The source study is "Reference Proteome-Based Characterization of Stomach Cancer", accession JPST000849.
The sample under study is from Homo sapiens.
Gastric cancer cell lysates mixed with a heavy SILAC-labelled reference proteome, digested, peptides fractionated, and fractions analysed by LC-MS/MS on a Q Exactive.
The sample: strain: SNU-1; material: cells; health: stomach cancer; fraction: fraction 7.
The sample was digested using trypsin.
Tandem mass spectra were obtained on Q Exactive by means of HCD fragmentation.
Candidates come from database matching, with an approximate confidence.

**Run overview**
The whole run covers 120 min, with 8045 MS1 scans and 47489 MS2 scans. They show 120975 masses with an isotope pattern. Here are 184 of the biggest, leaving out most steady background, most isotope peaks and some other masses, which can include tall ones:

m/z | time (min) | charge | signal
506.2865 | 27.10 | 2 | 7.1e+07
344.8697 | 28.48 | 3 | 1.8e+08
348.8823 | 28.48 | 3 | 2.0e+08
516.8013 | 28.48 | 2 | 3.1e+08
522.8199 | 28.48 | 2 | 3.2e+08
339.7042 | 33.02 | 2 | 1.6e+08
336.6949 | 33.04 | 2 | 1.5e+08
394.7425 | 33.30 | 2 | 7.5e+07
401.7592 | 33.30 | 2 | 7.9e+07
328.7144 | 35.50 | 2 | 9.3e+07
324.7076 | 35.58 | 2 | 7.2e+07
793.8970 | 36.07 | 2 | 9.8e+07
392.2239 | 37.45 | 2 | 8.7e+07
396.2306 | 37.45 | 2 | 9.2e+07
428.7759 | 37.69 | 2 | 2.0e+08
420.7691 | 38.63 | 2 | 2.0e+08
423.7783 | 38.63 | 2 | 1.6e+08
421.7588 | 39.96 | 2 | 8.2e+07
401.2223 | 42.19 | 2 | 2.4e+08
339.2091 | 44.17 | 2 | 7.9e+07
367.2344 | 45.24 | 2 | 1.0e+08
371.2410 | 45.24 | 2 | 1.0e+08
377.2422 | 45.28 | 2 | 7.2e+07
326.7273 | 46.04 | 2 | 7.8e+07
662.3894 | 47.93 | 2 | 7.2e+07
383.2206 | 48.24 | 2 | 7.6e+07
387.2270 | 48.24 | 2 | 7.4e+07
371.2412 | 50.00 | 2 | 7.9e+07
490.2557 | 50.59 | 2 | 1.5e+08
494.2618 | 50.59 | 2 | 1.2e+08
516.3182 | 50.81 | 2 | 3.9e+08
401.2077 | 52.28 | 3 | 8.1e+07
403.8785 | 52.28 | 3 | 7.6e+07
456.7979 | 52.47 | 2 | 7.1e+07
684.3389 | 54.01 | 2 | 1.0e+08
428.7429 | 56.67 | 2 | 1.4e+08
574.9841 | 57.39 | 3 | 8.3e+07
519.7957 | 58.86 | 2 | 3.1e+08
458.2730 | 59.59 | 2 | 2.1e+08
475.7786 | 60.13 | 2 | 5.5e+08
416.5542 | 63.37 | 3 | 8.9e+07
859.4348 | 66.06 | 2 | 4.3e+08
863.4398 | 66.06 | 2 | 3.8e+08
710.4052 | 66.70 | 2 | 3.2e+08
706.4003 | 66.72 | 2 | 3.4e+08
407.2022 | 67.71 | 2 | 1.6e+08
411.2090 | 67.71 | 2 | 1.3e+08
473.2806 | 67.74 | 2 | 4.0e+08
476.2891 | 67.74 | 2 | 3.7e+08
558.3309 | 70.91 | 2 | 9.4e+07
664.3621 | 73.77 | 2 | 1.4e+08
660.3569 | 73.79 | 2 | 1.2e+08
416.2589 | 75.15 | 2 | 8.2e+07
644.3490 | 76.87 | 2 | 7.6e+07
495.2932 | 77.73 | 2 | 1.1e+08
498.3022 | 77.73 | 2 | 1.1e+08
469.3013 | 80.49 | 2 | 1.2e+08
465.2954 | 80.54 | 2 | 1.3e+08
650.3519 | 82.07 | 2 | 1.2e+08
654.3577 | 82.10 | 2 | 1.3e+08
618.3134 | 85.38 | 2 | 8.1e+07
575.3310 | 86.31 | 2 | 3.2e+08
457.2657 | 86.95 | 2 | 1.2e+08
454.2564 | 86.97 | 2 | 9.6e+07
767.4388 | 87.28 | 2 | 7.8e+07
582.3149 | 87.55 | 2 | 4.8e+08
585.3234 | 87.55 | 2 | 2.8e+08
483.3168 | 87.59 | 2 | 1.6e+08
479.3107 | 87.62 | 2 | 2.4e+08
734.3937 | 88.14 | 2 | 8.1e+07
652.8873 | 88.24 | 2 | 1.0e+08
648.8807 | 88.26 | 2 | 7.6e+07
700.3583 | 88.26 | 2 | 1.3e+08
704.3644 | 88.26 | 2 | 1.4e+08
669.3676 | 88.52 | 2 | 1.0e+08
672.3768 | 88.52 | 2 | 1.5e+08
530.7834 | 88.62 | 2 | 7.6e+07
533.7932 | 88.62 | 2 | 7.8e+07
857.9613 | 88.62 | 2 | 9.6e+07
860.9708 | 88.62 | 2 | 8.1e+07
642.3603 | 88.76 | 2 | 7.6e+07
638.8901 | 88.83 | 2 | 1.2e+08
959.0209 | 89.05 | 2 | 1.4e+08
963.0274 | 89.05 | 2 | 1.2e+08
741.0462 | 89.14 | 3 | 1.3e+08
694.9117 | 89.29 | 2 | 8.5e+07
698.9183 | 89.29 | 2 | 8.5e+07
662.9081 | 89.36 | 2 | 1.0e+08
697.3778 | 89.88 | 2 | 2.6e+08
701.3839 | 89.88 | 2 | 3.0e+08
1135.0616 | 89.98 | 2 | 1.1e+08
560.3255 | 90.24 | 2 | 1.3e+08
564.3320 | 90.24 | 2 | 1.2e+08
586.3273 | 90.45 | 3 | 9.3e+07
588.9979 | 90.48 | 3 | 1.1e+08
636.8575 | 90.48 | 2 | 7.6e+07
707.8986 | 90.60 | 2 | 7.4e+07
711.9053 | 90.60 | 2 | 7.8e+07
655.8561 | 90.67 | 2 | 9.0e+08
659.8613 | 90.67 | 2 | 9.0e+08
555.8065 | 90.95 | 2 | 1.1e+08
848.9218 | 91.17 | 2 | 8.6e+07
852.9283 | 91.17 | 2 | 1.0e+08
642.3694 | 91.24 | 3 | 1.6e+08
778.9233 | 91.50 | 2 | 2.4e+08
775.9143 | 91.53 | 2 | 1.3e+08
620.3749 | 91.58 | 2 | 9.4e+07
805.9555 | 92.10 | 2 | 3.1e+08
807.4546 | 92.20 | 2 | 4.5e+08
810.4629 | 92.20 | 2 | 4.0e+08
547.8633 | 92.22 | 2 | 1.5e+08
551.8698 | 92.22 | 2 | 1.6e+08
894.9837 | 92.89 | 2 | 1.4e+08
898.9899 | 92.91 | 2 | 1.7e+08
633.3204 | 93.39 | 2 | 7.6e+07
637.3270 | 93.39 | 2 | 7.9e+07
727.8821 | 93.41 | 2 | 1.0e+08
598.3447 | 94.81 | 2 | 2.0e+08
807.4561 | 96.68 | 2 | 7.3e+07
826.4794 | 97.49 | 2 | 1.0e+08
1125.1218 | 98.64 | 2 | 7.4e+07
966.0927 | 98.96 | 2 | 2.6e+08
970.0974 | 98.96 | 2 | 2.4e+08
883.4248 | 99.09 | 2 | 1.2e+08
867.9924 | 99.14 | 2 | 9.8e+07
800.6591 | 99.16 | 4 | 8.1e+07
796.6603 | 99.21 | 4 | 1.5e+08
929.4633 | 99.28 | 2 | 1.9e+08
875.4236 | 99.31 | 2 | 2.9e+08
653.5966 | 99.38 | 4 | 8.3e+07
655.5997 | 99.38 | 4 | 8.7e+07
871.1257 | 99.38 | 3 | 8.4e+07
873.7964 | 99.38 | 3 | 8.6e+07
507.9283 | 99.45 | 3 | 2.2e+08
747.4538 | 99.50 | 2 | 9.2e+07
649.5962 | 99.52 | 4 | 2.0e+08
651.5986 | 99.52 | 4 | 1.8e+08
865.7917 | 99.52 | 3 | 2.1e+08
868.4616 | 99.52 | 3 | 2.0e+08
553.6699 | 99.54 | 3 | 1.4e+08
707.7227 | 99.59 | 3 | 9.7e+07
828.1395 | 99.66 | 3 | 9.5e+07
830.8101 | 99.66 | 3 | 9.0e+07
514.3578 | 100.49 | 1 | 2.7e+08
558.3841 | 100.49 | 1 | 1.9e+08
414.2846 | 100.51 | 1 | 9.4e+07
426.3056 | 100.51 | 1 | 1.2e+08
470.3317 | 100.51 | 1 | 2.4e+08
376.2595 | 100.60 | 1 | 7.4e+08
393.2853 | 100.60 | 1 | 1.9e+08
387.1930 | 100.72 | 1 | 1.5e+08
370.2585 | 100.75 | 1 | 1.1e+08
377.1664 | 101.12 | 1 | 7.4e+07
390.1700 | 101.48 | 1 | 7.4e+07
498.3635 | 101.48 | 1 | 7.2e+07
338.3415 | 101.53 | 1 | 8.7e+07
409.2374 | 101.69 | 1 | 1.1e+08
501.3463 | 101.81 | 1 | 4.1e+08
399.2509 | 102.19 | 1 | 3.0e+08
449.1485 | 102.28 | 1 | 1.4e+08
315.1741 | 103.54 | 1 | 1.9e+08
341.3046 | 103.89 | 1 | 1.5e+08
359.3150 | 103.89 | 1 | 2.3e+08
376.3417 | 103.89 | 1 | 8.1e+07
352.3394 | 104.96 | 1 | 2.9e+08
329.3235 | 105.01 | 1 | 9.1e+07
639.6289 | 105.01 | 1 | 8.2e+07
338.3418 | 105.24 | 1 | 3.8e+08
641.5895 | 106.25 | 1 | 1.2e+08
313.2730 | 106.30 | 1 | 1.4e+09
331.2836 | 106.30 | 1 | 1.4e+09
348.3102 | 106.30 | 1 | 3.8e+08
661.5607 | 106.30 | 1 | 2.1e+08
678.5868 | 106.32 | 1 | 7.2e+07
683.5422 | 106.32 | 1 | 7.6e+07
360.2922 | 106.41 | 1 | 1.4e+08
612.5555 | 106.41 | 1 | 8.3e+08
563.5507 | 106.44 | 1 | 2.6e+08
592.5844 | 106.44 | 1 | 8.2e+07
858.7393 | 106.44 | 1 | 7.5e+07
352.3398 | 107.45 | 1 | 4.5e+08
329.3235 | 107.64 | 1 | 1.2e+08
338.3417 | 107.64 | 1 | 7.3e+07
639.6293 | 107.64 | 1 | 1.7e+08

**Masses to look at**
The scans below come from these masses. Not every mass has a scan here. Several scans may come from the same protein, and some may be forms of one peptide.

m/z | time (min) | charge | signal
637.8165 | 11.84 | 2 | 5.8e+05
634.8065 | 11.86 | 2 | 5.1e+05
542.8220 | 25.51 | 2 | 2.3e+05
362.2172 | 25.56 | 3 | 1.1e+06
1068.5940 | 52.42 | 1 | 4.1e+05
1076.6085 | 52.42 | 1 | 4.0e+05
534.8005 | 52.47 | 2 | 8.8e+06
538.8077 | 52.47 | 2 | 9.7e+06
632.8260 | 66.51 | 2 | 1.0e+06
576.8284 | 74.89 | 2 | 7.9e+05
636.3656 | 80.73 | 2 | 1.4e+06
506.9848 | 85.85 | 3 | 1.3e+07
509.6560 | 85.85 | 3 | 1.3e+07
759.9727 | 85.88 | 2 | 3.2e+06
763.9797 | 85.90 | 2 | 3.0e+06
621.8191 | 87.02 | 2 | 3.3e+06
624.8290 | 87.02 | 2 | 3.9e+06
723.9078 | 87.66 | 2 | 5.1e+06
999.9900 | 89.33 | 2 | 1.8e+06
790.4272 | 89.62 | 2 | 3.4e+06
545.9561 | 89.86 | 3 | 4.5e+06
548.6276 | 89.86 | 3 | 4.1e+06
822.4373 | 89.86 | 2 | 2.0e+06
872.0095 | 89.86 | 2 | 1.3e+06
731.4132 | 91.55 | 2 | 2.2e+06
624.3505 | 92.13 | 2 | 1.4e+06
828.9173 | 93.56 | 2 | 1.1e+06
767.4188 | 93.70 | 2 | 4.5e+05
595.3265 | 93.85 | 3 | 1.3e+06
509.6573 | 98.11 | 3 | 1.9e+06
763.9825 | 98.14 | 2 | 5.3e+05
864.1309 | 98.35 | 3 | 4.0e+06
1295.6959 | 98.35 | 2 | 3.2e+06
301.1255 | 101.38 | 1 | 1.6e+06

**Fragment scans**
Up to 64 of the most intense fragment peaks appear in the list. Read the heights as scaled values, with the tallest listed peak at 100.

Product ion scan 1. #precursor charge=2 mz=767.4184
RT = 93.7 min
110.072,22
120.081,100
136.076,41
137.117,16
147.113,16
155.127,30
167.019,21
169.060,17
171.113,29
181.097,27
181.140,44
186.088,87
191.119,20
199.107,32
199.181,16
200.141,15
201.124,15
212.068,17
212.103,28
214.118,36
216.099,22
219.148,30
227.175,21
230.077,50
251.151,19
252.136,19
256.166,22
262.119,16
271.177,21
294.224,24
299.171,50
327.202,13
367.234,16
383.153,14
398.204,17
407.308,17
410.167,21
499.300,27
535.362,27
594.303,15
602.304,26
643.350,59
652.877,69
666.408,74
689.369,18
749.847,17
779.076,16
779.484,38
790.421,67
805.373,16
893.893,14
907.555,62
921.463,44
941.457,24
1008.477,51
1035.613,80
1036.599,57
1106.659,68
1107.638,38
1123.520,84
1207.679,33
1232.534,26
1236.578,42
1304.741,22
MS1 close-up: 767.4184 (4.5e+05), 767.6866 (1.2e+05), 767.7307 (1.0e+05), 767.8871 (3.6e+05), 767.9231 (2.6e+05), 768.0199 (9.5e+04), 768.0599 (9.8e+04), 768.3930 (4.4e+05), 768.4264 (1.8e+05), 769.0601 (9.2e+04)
Ions assigned:
181.140: y1
294.224: y2
407.308: y3
535.362: y4
666.408: y5
779.484: y6
907.555: y7
1035.613: y8
1106.659: y9
1207.679: y10
1304.741: y11
652.877: y11^2
230.077: b2
212.068: b2-18
410.167: b4-18
398.204: internal PTAQ
Suggested sequence: DNPTAQQIMQLLR[+6.0201]
ID confidence: 90%

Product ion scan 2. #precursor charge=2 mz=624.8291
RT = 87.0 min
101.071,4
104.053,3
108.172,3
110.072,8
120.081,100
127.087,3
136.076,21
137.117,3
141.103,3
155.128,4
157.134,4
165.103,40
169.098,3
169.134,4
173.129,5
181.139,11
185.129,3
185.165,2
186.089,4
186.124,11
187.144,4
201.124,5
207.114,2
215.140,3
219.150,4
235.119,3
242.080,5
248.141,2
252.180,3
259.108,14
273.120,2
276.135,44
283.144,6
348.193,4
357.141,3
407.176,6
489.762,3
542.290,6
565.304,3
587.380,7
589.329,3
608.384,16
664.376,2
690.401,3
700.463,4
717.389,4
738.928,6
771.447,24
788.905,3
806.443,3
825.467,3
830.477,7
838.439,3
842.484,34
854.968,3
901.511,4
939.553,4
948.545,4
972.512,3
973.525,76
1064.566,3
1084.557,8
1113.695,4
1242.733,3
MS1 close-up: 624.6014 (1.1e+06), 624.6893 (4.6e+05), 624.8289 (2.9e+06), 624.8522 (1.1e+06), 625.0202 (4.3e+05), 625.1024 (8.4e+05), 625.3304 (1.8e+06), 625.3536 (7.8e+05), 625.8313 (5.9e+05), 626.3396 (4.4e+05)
Ions assigned:
181.139: y1
608.384: y5
771.447: y6
842.484: y7
973.525: y8
276.135: b2
407.176: b3
1084.557: y9-17
542.290: y9-18^2
259.108: b2-17
248.141: a2
101.071: imm Q
104.053: imm M
120.081: imm F
136.076: imm Y
Suggested sequence: FQMAYSNLLR[+6.0201]
ID confidence: 99%

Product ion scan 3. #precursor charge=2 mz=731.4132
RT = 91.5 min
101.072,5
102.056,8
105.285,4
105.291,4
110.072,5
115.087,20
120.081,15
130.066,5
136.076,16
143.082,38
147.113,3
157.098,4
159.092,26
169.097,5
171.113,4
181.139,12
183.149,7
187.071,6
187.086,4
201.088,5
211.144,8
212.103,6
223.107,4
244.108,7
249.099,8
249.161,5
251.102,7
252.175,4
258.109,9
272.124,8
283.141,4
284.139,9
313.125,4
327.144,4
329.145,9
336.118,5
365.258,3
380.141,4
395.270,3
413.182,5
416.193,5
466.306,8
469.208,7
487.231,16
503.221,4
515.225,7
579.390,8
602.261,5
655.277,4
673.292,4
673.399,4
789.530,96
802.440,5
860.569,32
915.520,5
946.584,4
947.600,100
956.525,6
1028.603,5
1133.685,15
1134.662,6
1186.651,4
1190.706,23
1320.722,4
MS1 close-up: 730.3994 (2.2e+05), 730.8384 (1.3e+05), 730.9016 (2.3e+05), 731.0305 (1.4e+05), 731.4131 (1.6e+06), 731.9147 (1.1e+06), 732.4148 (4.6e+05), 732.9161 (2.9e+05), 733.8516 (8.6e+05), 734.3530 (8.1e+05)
Ions assigned:
181.139: y1
252.175: y2
365.258: y3
466.306: y4
579.390: y5
789.530: y7
395.270: y7^2
860.569: y8
947.600: y9
1133.685: y10
1190.706: y11
143.082: b2
272.124: b3
329.145: b4
515.225: b5
602.261: b6
673.292: b7
655.277: b7-18
115.087: a2
487.231: a5
169.097: internal AP
183.149: internal PI-28
187.071: internal EG
201.088: internal AE
211.144: internal PI
244.108: internal GW
258.109: internal AEG
102.056: imm E
159.092: imm W
Suggested sequence: AAEGWSAPILTLAR[+6.0201]
ID confidence: 99%

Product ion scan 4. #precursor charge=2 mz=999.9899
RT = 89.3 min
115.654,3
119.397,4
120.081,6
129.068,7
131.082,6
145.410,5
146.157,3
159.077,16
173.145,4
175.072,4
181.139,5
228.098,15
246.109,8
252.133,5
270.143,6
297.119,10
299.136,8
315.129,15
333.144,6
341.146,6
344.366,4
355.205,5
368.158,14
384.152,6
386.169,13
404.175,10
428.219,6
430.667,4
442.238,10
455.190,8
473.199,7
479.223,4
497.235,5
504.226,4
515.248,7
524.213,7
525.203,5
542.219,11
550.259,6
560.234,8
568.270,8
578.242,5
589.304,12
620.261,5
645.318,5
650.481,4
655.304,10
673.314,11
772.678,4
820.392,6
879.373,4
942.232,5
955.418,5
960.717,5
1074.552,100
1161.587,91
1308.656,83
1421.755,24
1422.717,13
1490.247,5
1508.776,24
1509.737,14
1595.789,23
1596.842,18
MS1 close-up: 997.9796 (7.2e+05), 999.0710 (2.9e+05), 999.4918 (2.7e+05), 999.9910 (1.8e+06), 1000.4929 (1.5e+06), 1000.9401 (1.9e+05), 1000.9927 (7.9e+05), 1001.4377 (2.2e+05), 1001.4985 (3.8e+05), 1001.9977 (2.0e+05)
Ions assigned:
181.139: y1
355.205: y3
442.238: y4
589.304: y5
1074.552: y10
1161.587: y11
1308.656: y12
1421.755: y13
1508.776: y14
1595.789: y15
159.077: b2
246.109: b3
333.144: b4
404.175: b5
578.242: b7
228.098: b3-18
315.129: b4-18
386.169: b5-18
473.199: b6-18
560.234: b7-18
673.314: b8-18
820.392: b9-18
131.082: a2
175.072: internal SS
120.081: imm F
Suggested sequence: SASSASSLFSPSSTLFSSSR[+6.0201]
ID confidence: 99%

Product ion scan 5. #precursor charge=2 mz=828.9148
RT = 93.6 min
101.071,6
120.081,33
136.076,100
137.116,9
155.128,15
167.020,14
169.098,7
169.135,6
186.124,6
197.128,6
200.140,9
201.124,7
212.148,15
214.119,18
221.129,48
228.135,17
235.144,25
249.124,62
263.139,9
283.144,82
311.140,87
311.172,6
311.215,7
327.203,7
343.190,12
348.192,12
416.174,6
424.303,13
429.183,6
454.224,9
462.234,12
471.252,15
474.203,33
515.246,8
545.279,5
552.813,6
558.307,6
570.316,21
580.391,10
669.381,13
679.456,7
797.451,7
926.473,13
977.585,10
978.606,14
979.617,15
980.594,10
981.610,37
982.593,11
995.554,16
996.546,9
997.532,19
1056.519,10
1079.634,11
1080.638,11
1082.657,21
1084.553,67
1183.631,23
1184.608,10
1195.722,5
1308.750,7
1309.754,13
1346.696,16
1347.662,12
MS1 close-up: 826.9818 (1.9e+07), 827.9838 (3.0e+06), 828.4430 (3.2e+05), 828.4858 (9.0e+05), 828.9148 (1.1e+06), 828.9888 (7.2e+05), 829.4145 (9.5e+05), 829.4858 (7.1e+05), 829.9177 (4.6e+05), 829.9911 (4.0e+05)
Ions assigned:
155.128: y1
343.190: y3
471.252: y4
570.316: y5
669.381: y6
797.451: y7
926.473: y8
997.532: y9
1084.553: y10
1183.631: y11
1346.696: y12
311.140: b2
474.203: b3
137.116: y1-18
454.224: y4-17
283.144: a2
200.140: internal QV-28
228.135: internal QV
235.144: internal YV-28
263.139: internal YV
327.203: internal QVV
101.071: imm Q
120.081: imm F
136.076: imm Y
Suggested sequence: YFYVSAEQVVQGMK[+8.0142]
ID confidence: 99%

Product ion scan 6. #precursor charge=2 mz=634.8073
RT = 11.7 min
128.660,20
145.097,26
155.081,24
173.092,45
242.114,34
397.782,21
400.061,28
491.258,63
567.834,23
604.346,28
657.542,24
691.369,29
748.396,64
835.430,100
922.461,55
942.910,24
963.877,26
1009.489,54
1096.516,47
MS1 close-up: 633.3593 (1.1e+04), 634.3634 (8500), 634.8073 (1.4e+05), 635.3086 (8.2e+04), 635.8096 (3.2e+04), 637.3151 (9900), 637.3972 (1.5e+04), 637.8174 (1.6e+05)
Ions assigned:
491.258: y5
604.346: y6
691.369: y7
748.396: y8
835.430: y9
922.461: y10
1009.489: y11
1096.516: y12
173.092: b2
155.081: b2-18
242.114: b3-18
145.097: a2
Suggested sequence: ATSSSSGSLSATGR
ID confidence: 99%

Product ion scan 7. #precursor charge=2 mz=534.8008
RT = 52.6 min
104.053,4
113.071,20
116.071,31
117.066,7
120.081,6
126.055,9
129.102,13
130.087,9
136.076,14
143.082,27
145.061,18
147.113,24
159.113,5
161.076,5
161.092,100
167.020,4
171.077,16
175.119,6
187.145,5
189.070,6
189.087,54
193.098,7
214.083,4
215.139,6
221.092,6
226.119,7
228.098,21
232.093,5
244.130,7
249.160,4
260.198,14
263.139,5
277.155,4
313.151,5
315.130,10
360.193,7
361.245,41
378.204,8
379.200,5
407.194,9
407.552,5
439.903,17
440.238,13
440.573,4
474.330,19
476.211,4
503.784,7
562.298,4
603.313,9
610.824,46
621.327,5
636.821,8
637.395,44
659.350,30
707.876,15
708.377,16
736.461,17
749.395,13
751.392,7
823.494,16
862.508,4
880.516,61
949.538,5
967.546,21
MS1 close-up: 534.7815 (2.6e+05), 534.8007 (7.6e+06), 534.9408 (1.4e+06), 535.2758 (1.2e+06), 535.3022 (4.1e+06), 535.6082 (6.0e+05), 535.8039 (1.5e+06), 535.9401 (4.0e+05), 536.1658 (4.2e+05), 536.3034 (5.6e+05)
Ions assigned:
147.113: y1
260.198: y2
361.245: y3
474.330: y4
637.395: y5
736.461: y6
823.494: y7
880.516: y8
967.546: y9
189.087: b2
129.102: y1-18
130.087: y1-17
862.508: y8-18
949.538: y9-18
171.077: b2-18
228.098: b3-18
315.130: b4-18
161.092: a2
117.066: internal SG-28
145.061: internal SG
187.145: internal IT-28
214.083: internal SGS-18
215.139: internal IT
226.119: internal GSV-18
232.093: internal SGS
244.130: internal GSV
249.160: internal YI-28
263.139: internal VY
277.155: internal YI
360.193: internal YIT-18
378.204: internal YIT
407.194: internal GSVY
136.076: imm Y
Suggested sequence: TSGSVYITLK
ID confidence: 99%

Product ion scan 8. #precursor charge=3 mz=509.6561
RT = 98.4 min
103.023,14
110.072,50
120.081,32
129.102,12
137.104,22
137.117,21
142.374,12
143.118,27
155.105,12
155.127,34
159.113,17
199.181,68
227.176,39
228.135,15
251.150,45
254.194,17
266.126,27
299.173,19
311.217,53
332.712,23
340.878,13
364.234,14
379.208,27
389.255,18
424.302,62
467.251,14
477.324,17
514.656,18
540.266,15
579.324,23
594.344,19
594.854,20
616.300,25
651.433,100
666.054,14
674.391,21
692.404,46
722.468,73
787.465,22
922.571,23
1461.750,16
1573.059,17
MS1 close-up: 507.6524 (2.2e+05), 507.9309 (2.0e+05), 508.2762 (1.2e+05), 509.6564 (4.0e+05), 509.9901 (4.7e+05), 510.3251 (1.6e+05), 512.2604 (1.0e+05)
Ions assigned:
155.127: y1
254.194: y2
311.217: y3
424.302: y4
651.433: y7
722.468: y8
922.571: y10
594.344: y12^2
227.176: b2
477.324: b4
692.404: b6
137.117: y1-18
674.391: b6-18
199.181: a2
228.135: internal GGI
251.150: internal IH
266.126: internal HQ
299.173: internal LAGG
364.234: internal LIH
379.208: internal IHQ
110.072: imm H
Suggested sequence: LLIHQSLAGGIIGVK[+8.0142]
ID confidence: 99%

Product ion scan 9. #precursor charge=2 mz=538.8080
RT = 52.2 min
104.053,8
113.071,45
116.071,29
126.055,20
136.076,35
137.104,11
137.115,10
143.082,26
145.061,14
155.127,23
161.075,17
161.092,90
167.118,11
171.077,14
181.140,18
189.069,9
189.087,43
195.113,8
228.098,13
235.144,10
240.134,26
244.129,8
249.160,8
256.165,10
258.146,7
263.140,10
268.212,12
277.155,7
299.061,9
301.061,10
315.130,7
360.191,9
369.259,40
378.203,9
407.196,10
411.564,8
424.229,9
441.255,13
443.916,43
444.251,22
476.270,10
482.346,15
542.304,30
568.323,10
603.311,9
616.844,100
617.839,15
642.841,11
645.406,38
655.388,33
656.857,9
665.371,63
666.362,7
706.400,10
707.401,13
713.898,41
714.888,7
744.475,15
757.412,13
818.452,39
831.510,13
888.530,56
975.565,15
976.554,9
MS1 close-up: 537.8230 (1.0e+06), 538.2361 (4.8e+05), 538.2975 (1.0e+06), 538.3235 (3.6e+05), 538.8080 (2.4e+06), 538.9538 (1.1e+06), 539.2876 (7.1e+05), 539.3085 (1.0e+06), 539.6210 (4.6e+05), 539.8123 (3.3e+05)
Relative to scan 7, this peptide measures about 8.01 Da heavier. Recurring here: that scan's b2. Shifted by that mass: that scan's y1 to 155.127, y2 to 268.212, y3 to 369.259, y4 to 482.346, y5 to 645.406.
Ions assigned:
155.127: y1
268.212: y2
369.259: y3
482.346: y4
645.406: y5
744.475: y6
831.510: y7
888.530: y8
975.565: y9
189.087: b2
137.115: y1-18
171.077: b2-18
228.098: b3-18
315.130: b4-18
161.092: a2
244.129: internal GSV
360.191: internal YIT-18
378.203: internal YIT
407.196: internal GSVY
136.076: imm Y
Suggested sequence: TSGSVYITLK[+8.0142]
ID confidence: 99%

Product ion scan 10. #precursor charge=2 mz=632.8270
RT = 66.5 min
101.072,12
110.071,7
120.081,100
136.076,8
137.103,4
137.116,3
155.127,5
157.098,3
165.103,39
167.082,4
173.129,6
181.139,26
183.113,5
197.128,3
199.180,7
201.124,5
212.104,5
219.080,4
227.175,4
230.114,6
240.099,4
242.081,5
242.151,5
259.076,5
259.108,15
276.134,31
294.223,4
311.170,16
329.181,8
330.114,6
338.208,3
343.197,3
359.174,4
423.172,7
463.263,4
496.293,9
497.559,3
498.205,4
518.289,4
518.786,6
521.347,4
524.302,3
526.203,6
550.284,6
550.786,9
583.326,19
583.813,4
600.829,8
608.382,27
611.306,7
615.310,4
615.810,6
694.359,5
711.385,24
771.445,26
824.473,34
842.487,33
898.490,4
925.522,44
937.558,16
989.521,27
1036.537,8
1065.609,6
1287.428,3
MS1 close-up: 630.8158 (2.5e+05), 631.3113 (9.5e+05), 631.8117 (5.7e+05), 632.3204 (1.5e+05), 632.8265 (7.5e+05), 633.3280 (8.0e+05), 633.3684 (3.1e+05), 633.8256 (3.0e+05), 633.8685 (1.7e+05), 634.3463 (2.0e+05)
Relative to scan 2, this peptide measures about 16.00 Da heavier. Recurring here: that scan's b2, y1, y5, y6 and y7. Shifted by that mass: scan 2's b3 to 423.172, y8 to 989.521.
Ions assigned:
181.139: y1
294.223: y2
521.347: y4
608.382: y5
771.445: y6
842.487: y7
989.521: y8
276.134: b2
423.172: b3
824.473: y7-18
925.522: y8-64
550.284: y9-18^2
550.786: y9-17^2
259.108: b2-17
359.174: b3-64
600.829: parent-64^2
199.180: internal LL-28
219.080: internal M[+15.9949]A
227.175: internal LL
101.072: imm Q
120.081: imm F
136.076: imm Y
Suggested sequence: FQM[+15.9949]AYSNLLR[+6.0201]
ID confidence: 99%

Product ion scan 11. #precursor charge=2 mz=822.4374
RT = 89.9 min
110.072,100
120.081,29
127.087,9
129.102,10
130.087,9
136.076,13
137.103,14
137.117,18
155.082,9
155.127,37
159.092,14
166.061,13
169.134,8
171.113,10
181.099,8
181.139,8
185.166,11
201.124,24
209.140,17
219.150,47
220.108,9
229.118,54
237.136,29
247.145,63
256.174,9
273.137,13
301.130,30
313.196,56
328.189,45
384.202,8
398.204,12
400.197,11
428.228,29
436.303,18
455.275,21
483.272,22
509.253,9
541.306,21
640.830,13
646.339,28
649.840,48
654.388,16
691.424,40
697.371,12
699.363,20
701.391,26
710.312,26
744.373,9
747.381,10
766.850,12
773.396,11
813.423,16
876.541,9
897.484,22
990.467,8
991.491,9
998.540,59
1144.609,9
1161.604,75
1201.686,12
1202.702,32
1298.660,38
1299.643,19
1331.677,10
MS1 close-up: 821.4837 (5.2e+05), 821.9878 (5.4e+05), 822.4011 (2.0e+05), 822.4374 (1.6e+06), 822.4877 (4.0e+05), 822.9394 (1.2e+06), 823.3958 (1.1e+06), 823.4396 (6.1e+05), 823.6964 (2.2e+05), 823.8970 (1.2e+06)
Ions assigned:
155.127: y1
256.174: y2
313.196: y3
428.228: y4
541.306: y5
654.388: y6
897.484: y8
998.540: y9
1161.604: y10
1298.660: y11
649.840: y11^2
699.363: y12^2
247.145: b2
483.272: b4
646.339: b5
747.381: b6
990.467: b8
1331.677: b11
137.117: y1-18
640.830: y11-18^2
219.150: a2
455.275: a4
813.423: parent-18^2
201.124: internal LD-28
209.140: internal VH-28
229.118: internal LD
237.136: internal VH
301.130: internal HY
384.202: internal FVH
400.197: internal VHY
110.072: imm H
120.081: imm F
136.076: imm Y
159.092: imm W
Suggested sequence: VFVHYTGWLLDGTK[+8.0142]
ID confidence: 99%

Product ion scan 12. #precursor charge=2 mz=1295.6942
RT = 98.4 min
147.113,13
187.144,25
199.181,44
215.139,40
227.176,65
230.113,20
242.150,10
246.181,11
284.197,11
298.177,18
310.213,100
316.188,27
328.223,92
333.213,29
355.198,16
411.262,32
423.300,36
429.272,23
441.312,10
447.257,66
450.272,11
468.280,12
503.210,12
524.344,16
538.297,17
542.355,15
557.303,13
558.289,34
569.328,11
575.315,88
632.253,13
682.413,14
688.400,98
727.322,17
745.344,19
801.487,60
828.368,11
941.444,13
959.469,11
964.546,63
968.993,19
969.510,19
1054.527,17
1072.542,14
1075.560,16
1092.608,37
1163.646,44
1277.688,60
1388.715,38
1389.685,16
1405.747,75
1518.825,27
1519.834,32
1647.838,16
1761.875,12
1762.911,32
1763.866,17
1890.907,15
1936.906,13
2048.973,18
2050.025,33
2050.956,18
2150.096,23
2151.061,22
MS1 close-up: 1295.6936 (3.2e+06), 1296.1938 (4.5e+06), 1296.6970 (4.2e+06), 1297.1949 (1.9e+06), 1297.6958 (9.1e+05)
Ions assigned:
147.113: y1
246.181: y2
333.213: y3
447.257: y4
575.315: y5
688.400: y6
801.487: y7
964.546: y8
1092.608: y9
1163.646: y10
1277.688: y11
1405.747: y12
1518.825: y13
1762.911: y15
2150.096: y19
227.176: b2
328.223: b3
441.312: b4
542.355: b5
1072.542: b10
316.188: y3-17
557.303: y5-18
558.289: y5-17
1388.715: y12-17
310.213: b3-18
423.300: b4-18
524.344: b5-18
682.413: b7-18
199.181: a2
187.144: internal IT-28
215.139: internal IT
230.113: internal TQ
242.150: internal IQ
429.272: internal ITIT
1519.834: y13 iso1
Suggested sequence: IITITGTQDQ[+0.9840]IQNAQYLLQNSVK
ID confidence: 90%
Also possible: IITITGTQ[+0.9840]DQIQNAQYLLQNSVK, 5%
Localization is not certain.

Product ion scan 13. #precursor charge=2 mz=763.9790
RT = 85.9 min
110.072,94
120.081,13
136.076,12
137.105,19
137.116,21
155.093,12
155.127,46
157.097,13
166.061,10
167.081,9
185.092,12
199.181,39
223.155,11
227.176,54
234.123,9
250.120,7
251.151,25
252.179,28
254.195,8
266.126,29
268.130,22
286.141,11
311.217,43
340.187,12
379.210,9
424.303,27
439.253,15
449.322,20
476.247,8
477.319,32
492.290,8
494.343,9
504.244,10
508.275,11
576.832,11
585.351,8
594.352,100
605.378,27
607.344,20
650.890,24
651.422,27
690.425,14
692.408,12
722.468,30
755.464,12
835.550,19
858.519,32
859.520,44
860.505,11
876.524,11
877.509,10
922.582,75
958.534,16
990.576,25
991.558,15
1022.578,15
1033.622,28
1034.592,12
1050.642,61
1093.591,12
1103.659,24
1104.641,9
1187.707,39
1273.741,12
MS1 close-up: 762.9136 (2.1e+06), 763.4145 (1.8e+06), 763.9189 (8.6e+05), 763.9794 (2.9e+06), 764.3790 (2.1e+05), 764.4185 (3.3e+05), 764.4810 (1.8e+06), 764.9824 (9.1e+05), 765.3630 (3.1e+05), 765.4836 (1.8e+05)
Same neutral mass as scan 8, in a different charge state, but 12 min earlier. Recurring here: that scan's y1, y2, y3, y4, y7, y8, y10 and y12^2.
Ions assigned:
155.127: y1
254.195: y2
311.217: y3
424.303: y4
651.422: y7
722.468: y8
835.550: y9
922.582: y10
1050.642: y11
1187.707: y12
594.352: y12^2
650.890: y13^2
227.176: b2
477.319: b4
605.378: b5
692.408: b6
876.524: b8
990.576: b10
1103.659: b11
137.116: y1-18
1033.622: y11-17
585.351: y12-18^2
858.519: b8-18
199.181: a2
449.322: a4
755.464: parent-17^2
157.097: internal GV
223.155: internal IH-28
251.151: internal IH
266.126: internal HQ
379.210: internal IHQ
492.290: internal LIHQ
110.072: imm H
Suggested sequence: LLIHQSLAGGIIGVK[+8.0142]
ID confidence: 99%

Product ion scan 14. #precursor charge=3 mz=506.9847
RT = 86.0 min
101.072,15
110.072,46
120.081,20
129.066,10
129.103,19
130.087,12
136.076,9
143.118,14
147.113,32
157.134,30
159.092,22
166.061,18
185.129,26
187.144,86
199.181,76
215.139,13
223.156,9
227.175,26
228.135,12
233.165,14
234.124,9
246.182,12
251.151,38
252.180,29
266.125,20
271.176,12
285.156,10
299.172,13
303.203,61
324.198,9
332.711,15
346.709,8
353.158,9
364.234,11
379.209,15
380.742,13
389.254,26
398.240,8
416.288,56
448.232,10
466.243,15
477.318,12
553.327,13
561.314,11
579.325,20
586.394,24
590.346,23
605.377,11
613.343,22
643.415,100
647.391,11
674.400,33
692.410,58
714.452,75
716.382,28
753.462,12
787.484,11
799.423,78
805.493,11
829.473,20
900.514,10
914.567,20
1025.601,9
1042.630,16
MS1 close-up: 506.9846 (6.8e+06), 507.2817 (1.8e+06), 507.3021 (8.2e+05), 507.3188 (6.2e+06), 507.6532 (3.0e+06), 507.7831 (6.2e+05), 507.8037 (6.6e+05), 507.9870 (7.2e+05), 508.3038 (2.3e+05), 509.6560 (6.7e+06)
Against scan 13, the neutral mass is about 8.01 Da lighter. Recurring here: that scan's b2, b4, b5 and b6. Shifted by that mass: scan 13's y1 to 147.113, y2 to 246.182, y3 to 303.203, y4 to 416.288, y7 to 643.415.
Ions assigned:
147.113: y1
246.182: y2
303.203: y3
416.288: y4
586.394: y6
643.415: y7
714.452: y8
914.567: y10
1042.630: y11
590.346: y12^2
227.175: b2
477.318: b4
605.377: b5
692.410: b6
346.709: b6^2
805.493: b7
129.103: y1-18
130.087: y1-17
1025.601: y11-17
674.400: b6-18
787.484: b7-18
199.181: a2
129.066: internal AG
157.134: internal LA-28
185.129: internal LA
223.156: internal IH-28
228.135: internal GGI
251.151: internal IH
266.125: internal HQ
299.172: internal LAGG
353.158: internal HQS
364.234: internal LIH
379.209: internal IHQ
466.243: internal IHQS
101.072: imm Q
110.072: imm H
Suggested sequence: LLIHQSLAGGIIGVK
ID confidence: 99%

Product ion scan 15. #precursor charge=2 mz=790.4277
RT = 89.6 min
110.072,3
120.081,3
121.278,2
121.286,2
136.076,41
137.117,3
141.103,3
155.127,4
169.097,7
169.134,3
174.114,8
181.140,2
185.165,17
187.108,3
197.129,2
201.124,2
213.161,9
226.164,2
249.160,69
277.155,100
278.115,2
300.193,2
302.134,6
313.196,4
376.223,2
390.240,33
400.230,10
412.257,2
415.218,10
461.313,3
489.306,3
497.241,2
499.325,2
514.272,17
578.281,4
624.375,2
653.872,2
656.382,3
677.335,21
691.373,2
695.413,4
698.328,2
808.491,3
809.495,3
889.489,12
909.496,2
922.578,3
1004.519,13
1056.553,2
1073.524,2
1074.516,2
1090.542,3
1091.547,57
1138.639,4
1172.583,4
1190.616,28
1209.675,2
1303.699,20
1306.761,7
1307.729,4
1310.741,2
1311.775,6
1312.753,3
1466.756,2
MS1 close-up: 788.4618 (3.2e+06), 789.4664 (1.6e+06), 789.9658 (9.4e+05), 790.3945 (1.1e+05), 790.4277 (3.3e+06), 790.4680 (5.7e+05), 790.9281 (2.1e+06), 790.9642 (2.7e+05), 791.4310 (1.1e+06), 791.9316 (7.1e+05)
Ions assigned:
155.127: y1
226.164: y2
313.196: y3
400.230: y4
514.272: y5
677.335: y6
889.489: y8
1004.519: y9
1091.547: y10
1190.616: y11
1303.699: y12
1466.756: y13
277.155: b2
390.240: b3
489.306: b4
691.373: b6
137.117: y1-18
497.241: y5-17
1074.516: y10-17
249.160: a2
461.313: a4
169.097: internal VS-18
185.165: internal LV-28
187.108: internal VS
213.161: internal LV
278.115: internal YN
300.193: internal LVS
302.134: internal VSD
376.223: internal YLV
415.218: internal LVSD
136.076: imm Y
Suggested sequence: LYLVSDVLYNSSAK[+8.0142]
ID confidence: 99%

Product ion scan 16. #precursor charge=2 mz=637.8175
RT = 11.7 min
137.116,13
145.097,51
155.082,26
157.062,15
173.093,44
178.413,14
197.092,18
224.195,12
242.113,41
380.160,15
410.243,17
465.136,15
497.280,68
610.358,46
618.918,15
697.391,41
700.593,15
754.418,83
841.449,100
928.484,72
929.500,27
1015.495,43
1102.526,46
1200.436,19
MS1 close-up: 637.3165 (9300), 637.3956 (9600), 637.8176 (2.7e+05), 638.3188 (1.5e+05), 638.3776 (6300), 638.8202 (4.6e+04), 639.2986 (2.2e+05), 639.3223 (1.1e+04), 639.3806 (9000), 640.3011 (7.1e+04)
Compared with scan 6, this peptide measures about 6.02 Da heavier. Shared peaks include scan 6's b2. Shifted by that mass: scan 6's y5 to 497.280, y6 to 610.358, y7 to 697.391, y8 to 754.418, y9 to 841.449.
Ions assigned:
410.243: y4
497.280: y5
610.358: y6
697.391: y7
754.418: y8
841.449: y9
928.484: y10
1015.495: y11
1102.526: y12
173.093: b2
155.082: b2-18
242.113: b3-18
145.097: a2
Suggested sequence: ATSSSSGSLSATGR[+6.0201]
ID confidence: 99%

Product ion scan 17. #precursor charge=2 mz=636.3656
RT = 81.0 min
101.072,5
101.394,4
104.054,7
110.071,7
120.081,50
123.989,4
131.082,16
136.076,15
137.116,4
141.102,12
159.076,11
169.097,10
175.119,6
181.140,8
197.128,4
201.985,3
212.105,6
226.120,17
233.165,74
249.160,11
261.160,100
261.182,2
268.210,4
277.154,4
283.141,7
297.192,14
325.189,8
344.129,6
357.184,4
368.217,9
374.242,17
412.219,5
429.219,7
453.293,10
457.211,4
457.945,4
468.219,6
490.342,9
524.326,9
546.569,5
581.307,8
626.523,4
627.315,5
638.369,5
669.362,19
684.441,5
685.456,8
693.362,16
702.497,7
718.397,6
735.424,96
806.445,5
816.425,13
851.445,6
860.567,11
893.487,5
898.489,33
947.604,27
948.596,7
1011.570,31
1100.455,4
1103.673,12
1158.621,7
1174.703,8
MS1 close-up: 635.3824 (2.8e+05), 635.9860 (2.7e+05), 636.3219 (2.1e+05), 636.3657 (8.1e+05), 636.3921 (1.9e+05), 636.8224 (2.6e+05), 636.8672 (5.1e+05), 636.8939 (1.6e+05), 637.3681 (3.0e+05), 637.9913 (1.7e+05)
Ions assigned:
268.210: y2
453.293: y4
524.326: y5
638.369: y6
735.424: y7
368.217: y7^2
898.489: y8
1011.570: y9
1158.621: y10
261.160: b2
374.242: b3
137.116: y1-18
718.397: y7-17
233.165: a2
212.105: internal PN
249.160: internal LY-28
277.154: internal LY
283.141: internal PNA
468.219: internal PNAGQ
581.307: internal PNAGQL
101.072: imm Q
120.081: imm F
136.076: imm Y
Suggested sequence: IFLYPNAGQLK[+8.0142]
ID confidence: 99%

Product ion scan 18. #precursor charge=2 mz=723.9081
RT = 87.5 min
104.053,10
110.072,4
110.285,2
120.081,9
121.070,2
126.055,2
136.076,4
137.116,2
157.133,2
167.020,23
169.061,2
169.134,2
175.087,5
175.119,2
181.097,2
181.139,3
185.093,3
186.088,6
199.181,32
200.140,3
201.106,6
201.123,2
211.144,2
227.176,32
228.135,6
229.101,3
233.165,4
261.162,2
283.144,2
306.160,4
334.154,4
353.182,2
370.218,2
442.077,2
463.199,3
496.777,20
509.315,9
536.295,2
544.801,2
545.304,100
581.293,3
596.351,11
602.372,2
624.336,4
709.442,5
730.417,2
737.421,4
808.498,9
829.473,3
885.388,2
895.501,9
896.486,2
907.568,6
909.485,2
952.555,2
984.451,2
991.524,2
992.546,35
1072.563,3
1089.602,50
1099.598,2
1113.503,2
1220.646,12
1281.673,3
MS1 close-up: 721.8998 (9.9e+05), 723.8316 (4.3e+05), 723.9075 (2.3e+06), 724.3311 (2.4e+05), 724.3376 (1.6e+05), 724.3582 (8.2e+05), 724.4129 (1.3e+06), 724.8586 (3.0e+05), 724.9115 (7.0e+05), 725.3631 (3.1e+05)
Ions assigned:
181.139: y1
509.315: y4
624.336: y5
737.421: y6
895.501: y8
992.546: y9
496.777: y9^2
1089.602: y10
545.304: y10^2
1220.646: y11
227.176: b2
1072.563: y10-17
536.295: y10-18^2
199.181: a2
185.093: internal PS
201.106: internal MP-28
201.123: internal LS
229.101: internal MP
353.182: internal PPSA
581.293: internal PPSALD
104.053: imm M
Suggested sequence: IIMPPSALDQLSR[+6.0201]
ID confidence: 99%

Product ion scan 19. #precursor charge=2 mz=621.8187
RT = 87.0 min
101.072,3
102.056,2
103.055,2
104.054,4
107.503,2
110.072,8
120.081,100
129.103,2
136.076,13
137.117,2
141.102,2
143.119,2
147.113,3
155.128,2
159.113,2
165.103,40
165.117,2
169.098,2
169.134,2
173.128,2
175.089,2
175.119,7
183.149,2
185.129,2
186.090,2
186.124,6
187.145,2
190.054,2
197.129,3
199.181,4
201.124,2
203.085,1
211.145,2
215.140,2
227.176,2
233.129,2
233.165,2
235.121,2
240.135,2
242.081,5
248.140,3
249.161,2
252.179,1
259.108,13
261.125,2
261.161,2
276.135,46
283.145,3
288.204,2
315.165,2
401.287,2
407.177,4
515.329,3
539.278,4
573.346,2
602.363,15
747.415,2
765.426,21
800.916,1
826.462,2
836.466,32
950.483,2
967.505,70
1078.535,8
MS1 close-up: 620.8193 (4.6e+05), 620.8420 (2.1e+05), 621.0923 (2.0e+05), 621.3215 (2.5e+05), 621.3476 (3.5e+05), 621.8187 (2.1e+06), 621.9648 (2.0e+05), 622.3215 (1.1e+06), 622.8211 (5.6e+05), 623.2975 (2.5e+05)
Relative to scan 2, the neutral mass is about 6.02 Da lighter. The peaks in common include scan 2's b2 and b3. Moved by the same mass: scan 2's y1 to 175.119, y5 to 602.363, y6 to 765.426, y7 to 836.466, y8 to 967.505.
Ions assigned:
175.119: y1
288.204: y2
401.287: y3
515.329: y4
602.363: y5
765.426: y6
836.466: y7
967.505: y8
276.135: b2
407.177: b3
747.415: y6-18
950.483: y8-17
1078.535: y9-17
539.278: y9-18^2
259.108: b2-17
248.140: a2
175.089: internal MA-28
199.181: internal LL-28
203.085: internal MA
227.176: internal LL
315.165: internal SNL
101.072: imm Q
104.054: imm M
120.081: imm F
136.076: imm Y
Suggested sequence: FQMAYSNLLR
ID confidence: 99%

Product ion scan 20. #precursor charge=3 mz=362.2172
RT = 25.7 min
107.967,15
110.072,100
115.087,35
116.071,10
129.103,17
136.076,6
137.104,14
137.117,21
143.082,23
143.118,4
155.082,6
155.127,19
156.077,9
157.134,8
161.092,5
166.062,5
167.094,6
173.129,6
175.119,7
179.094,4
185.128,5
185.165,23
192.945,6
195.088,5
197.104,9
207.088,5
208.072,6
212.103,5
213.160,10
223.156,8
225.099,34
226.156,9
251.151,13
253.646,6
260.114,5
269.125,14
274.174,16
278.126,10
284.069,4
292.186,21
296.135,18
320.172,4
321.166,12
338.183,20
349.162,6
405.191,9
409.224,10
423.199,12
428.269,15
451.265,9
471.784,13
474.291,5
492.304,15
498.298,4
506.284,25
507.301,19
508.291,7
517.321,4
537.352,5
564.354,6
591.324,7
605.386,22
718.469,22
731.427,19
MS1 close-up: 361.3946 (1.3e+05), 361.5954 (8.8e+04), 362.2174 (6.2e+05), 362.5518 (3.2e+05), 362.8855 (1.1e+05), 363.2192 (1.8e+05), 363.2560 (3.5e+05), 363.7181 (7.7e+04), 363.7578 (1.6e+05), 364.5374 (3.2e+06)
Ions assigned:
155.127: y1
292.186: y2
492.304: y4
605.386: y5
718.469: y6
428.269: y7^2
471.784: y8^2
507.301: y9^2
143.082: b2
137.117: y1-18
274.174: y2-18
474.291: y4-18
498.298: y9-18^2
212.103: b3-18
349.162: b4-18
115.087: a2
278.126: internal ASH-18
296.135: internal ASH
320.172: internal SHL-18
338.183: internal SHL
451.265: internal SHLL
110.072: imm H
Suggested sequence: AASHLLSIHK[+8.0142]
ID confidence: 99%

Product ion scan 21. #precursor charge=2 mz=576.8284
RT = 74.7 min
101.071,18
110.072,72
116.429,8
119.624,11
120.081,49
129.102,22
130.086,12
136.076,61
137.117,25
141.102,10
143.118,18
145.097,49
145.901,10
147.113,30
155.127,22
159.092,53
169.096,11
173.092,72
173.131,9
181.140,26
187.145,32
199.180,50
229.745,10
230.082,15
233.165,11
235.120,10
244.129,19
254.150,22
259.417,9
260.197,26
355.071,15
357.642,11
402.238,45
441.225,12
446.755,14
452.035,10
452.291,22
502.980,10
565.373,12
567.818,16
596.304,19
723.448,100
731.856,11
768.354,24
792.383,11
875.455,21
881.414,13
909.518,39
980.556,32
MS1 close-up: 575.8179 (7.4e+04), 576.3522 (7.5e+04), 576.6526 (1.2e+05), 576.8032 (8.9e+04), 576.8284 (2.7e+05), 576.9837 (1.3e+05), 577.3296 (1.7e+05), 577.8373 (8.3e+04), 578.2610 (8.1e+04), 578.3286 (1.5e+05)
Ions assigned:
181.140: y1
452.291: y4
565.373: y5
723.448: y7
909.518: y8
980.556: y9
173.092: b2
244.129: b3
446.755: y8-17^2
145.097: a2
567.818: parent-18^2
159.092: imm W
Suggested sequence: TAAWGTLGTLR[+6.0201]
ID confidence: 99%

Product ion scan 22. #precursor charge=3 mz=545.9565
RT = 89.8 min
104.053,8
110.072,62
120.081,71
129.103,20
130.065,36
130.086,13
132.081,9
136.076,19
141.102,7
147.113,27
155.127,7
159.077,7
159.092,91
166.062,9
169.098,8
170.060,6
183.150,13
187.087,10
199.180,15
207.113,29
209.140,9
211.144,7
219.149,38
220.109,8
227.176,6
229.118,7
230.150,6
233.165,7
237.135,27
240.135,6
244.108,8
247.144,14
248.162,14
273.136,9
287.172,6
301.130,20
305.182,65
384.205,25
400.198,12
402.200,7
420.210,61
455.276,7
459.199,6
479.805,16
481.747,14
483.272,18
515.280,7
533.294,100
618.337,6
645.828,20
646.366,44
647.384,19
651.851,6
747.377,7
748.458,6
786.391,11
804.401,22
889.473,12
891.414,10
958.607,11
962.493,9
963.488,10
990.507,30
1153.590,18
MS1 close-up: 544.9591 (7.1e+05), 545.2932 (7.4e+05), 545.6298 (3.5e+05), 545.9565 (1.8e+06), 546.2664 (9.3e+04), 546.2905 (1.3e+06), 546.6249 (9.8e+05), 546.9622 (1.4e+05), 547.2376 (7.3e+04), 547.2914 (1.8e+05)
Against scan 11, this peptide measures about 8.01 Da lighter. The peaks in common include that scan's b2, b4 and b6. Moved by the same mass: that scan's y1 to 147.113, y2 to 248.162, y3 to 305.182, y4 to 420.210, y5 to 533.294.
Ions assigned:
147.113: y1
248.162: y2
305.182: y3
420.210: y4
533.294: y5
889.473: y8
1153.590: y10
645.828: y11^2
247.144: b2
483.272: b4
747.377: b6
804.401: b7
129.103: y1-18
130.086: y1-17
230.150: y2-18
287.172: y3-18
402.200: y4-18
515.280: y5-18
786.391: b7-18
219.149: a2
455.276: a4
159.077: internal TG
199.180: internal LL-28
209.140: internal VH-28
227.176: internal LL
229.118: internal LD
237.135: internal VH
244.108: internal GW
273.136: internal HY-28
301.130: internal HY
384.205: internal FVH
400.198: internal VHY
459.199: internal HYTG
110.072: imm H
120.081: imm F
136.076: imm Y
159.092: imm W
Suggested sequence: VFVHYTGWLLDGTK
ID confidence: 99%

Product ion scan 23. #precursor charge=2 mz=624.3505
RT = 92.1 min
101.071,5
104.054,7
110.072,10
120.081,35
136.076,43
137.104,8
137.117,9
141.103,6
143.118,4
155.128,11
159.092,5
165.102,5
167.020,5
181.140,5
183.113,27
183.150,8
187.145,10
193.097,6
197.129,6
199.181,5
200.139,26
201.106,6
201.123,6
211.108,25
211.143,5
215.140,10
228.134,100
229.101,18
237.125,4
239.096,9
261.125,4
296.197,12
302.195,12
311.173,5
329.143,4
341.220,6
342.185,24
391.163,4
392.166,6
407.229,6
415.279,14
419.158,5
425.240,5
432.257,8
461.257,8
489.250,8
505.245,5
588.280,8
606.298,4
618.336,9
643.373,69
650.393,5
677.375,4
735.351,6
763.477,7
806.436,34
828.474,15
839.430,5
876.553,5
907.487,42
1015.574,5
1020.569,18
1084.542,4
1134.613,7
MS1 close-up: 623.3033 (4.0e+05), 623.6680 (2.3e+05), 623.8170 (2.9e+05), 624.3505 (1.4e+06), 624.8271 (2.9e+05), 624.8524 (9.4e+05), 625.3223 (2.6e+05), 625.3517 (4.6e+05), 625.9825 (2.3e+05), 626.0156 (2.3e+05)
Ions assigned:
155.128: y1
302.195: y2
415.279: y3
643.373: y5
806.436: y6
907.487: y7
1020.569: y8
1134.613: y9
228.134: b2
341.220: b3
137.117: y1-18
211.108: b2-17
425.240: b4-17
200.139: a2
187.145: internal IT-28
197.129: internal IT-18
201.106: internal PM-28
215.140: internal IT
229.101: internal PM
261.125: internal YP
342.185: internal PML
392.166: internal YPM
489.250: internal PMLF
505.245: internal YPML
104.054: imm M
120.081: imm F
136.076: imm Y
Suggested sequence: LNITYPMLFK[+8.0142]
ID confidence: 99%

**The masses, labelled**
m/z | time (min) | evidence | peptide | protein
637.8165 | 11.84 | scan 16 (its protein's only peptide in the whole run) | ATSSSSGSLSATGR[+6.0201] | LMNB2 (rests on one peptide)
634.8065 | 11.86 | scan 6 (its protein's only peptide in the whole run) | ATSSSSGSLSATGR | LMNB2 (rests on one peptide)
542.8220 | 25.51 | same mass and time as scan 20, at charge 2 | AASHLLSIHK[+8.0142] | GEMIN5
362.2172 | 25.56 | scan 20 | AASHLLSIHK[+8.0142] | GEMIN5
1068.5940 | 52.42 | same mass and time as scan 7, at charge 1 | TSGSVYITLK | SRP14
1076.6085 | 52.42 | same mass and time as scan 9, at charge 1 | TSGSVYITLK[+8.0142] | SRP14
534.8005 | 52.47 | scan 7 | TSGSVYITLK | SRP14
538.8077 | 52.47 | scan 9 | TSGSVYITLK[+8.0142] | SRP14
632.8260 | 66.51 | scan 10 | FQM[+15.9949]AYSNLLR[+6.0201] | SRP14
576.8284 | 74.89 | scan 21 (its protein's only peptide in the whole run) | TAAWGTLGTLR[+6.0201] | ANXA9 (rests on one peptide)
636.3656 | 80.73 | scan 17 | IFLYPNAGQLK[+8.0142] | MIPEP
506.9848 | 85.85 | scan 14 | LLIHQSLAGGIIGVK | HNRNPK
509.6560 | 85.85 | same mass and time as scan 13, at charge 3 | LLIHQSLAGGIIGVK[+8.0142] | HNRNPK
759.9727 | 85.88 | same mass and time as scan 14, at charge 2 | LLIHQSLAGGIIGVK | HNRNPK
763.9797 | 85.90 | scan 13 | LLIHQSLAGGIIGVK[+8.0142] | HNRNPK
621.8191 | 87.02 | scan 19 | FQMAYSNLLR | SRP14
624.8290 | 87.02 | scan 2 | FQMAYSNLLR[+6.0201] | SRP14
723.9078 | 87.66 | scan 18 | IIMPPSALDQLSR[+6.0201] | UFD1
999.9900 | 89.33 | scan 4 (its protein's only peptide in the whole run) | SASSASSLFSPSSTLFSSSR[+6.0201] | PUM1 (rests on one peptide)
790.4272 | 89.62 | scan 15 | LYLVSDVLYNSSAK[+8.0142] | U2SURP
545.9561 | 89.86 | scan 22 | VFVHYTGWLLDGTK | FKBP4
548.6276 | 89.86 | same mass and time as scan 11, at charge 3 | VFVHYTGWLLDGTK[+8.0142] | FKBP4
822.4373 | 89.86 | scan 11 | VFVHYTGWLLDGTK[+8.0142] | FKBP4
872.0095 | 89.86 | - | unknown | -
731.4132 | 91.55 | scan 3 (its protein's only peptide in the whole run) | AAEGWSAPILTLAR[+6.0201] | RUFY1 (rests on one peptide)
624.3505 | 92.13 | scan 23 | LNITYPMLFK[+8.0142] | UFD1
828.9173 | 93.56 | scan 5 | YFYVSAEQVVQGMK[+8.0142] | TXNDC12
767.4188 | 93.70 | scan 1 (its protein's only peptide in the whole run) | DNPTAQQIMQLLR[+6.0201] | GOLGA2 (rests on one peptide)
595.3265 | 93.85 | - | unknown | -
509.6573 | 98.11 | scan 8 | LLIHQSLAGGIIGVK[+8.0142] | HNRNPK
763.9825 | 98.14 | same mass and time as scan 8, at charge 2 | LLIHQSLAGGIIGVK[+8.0142] | HNRNPK
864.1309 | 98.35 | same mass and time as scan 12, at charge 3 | IITITGTQDQ[+0.9840]IQNAQYLLQNSVK (site uncertain) | HNRNPK
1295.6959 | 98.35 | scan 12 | IITITGTQDQ[+0.9840]IQNAQYLLQNSVK (site uncertain) | HNRNPK
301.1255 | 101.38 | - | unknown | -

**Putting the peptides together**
- Scans 2, 7, 9, 10 and 19: 2 peptides of Signal recognition particle 14 kDa protein (SRP14, P37108). These scans cover residues 22-31 and 79-88 of its 136 residues.
- Scans 8, 12, 13 and 14: 2 peptides of Heterogeneous nuclear ribonucleoprotein K (HNRNPK, P61978). These scans cover residues 149-163 and 434-456 of its 463 residues.
- Scans 18 and 23: 2 peptides of Ubiquitin recognition factor in ER-associated degradation protein 1 (UFD1, Q92890). These scans cover residues 46-68 of its 307 residues.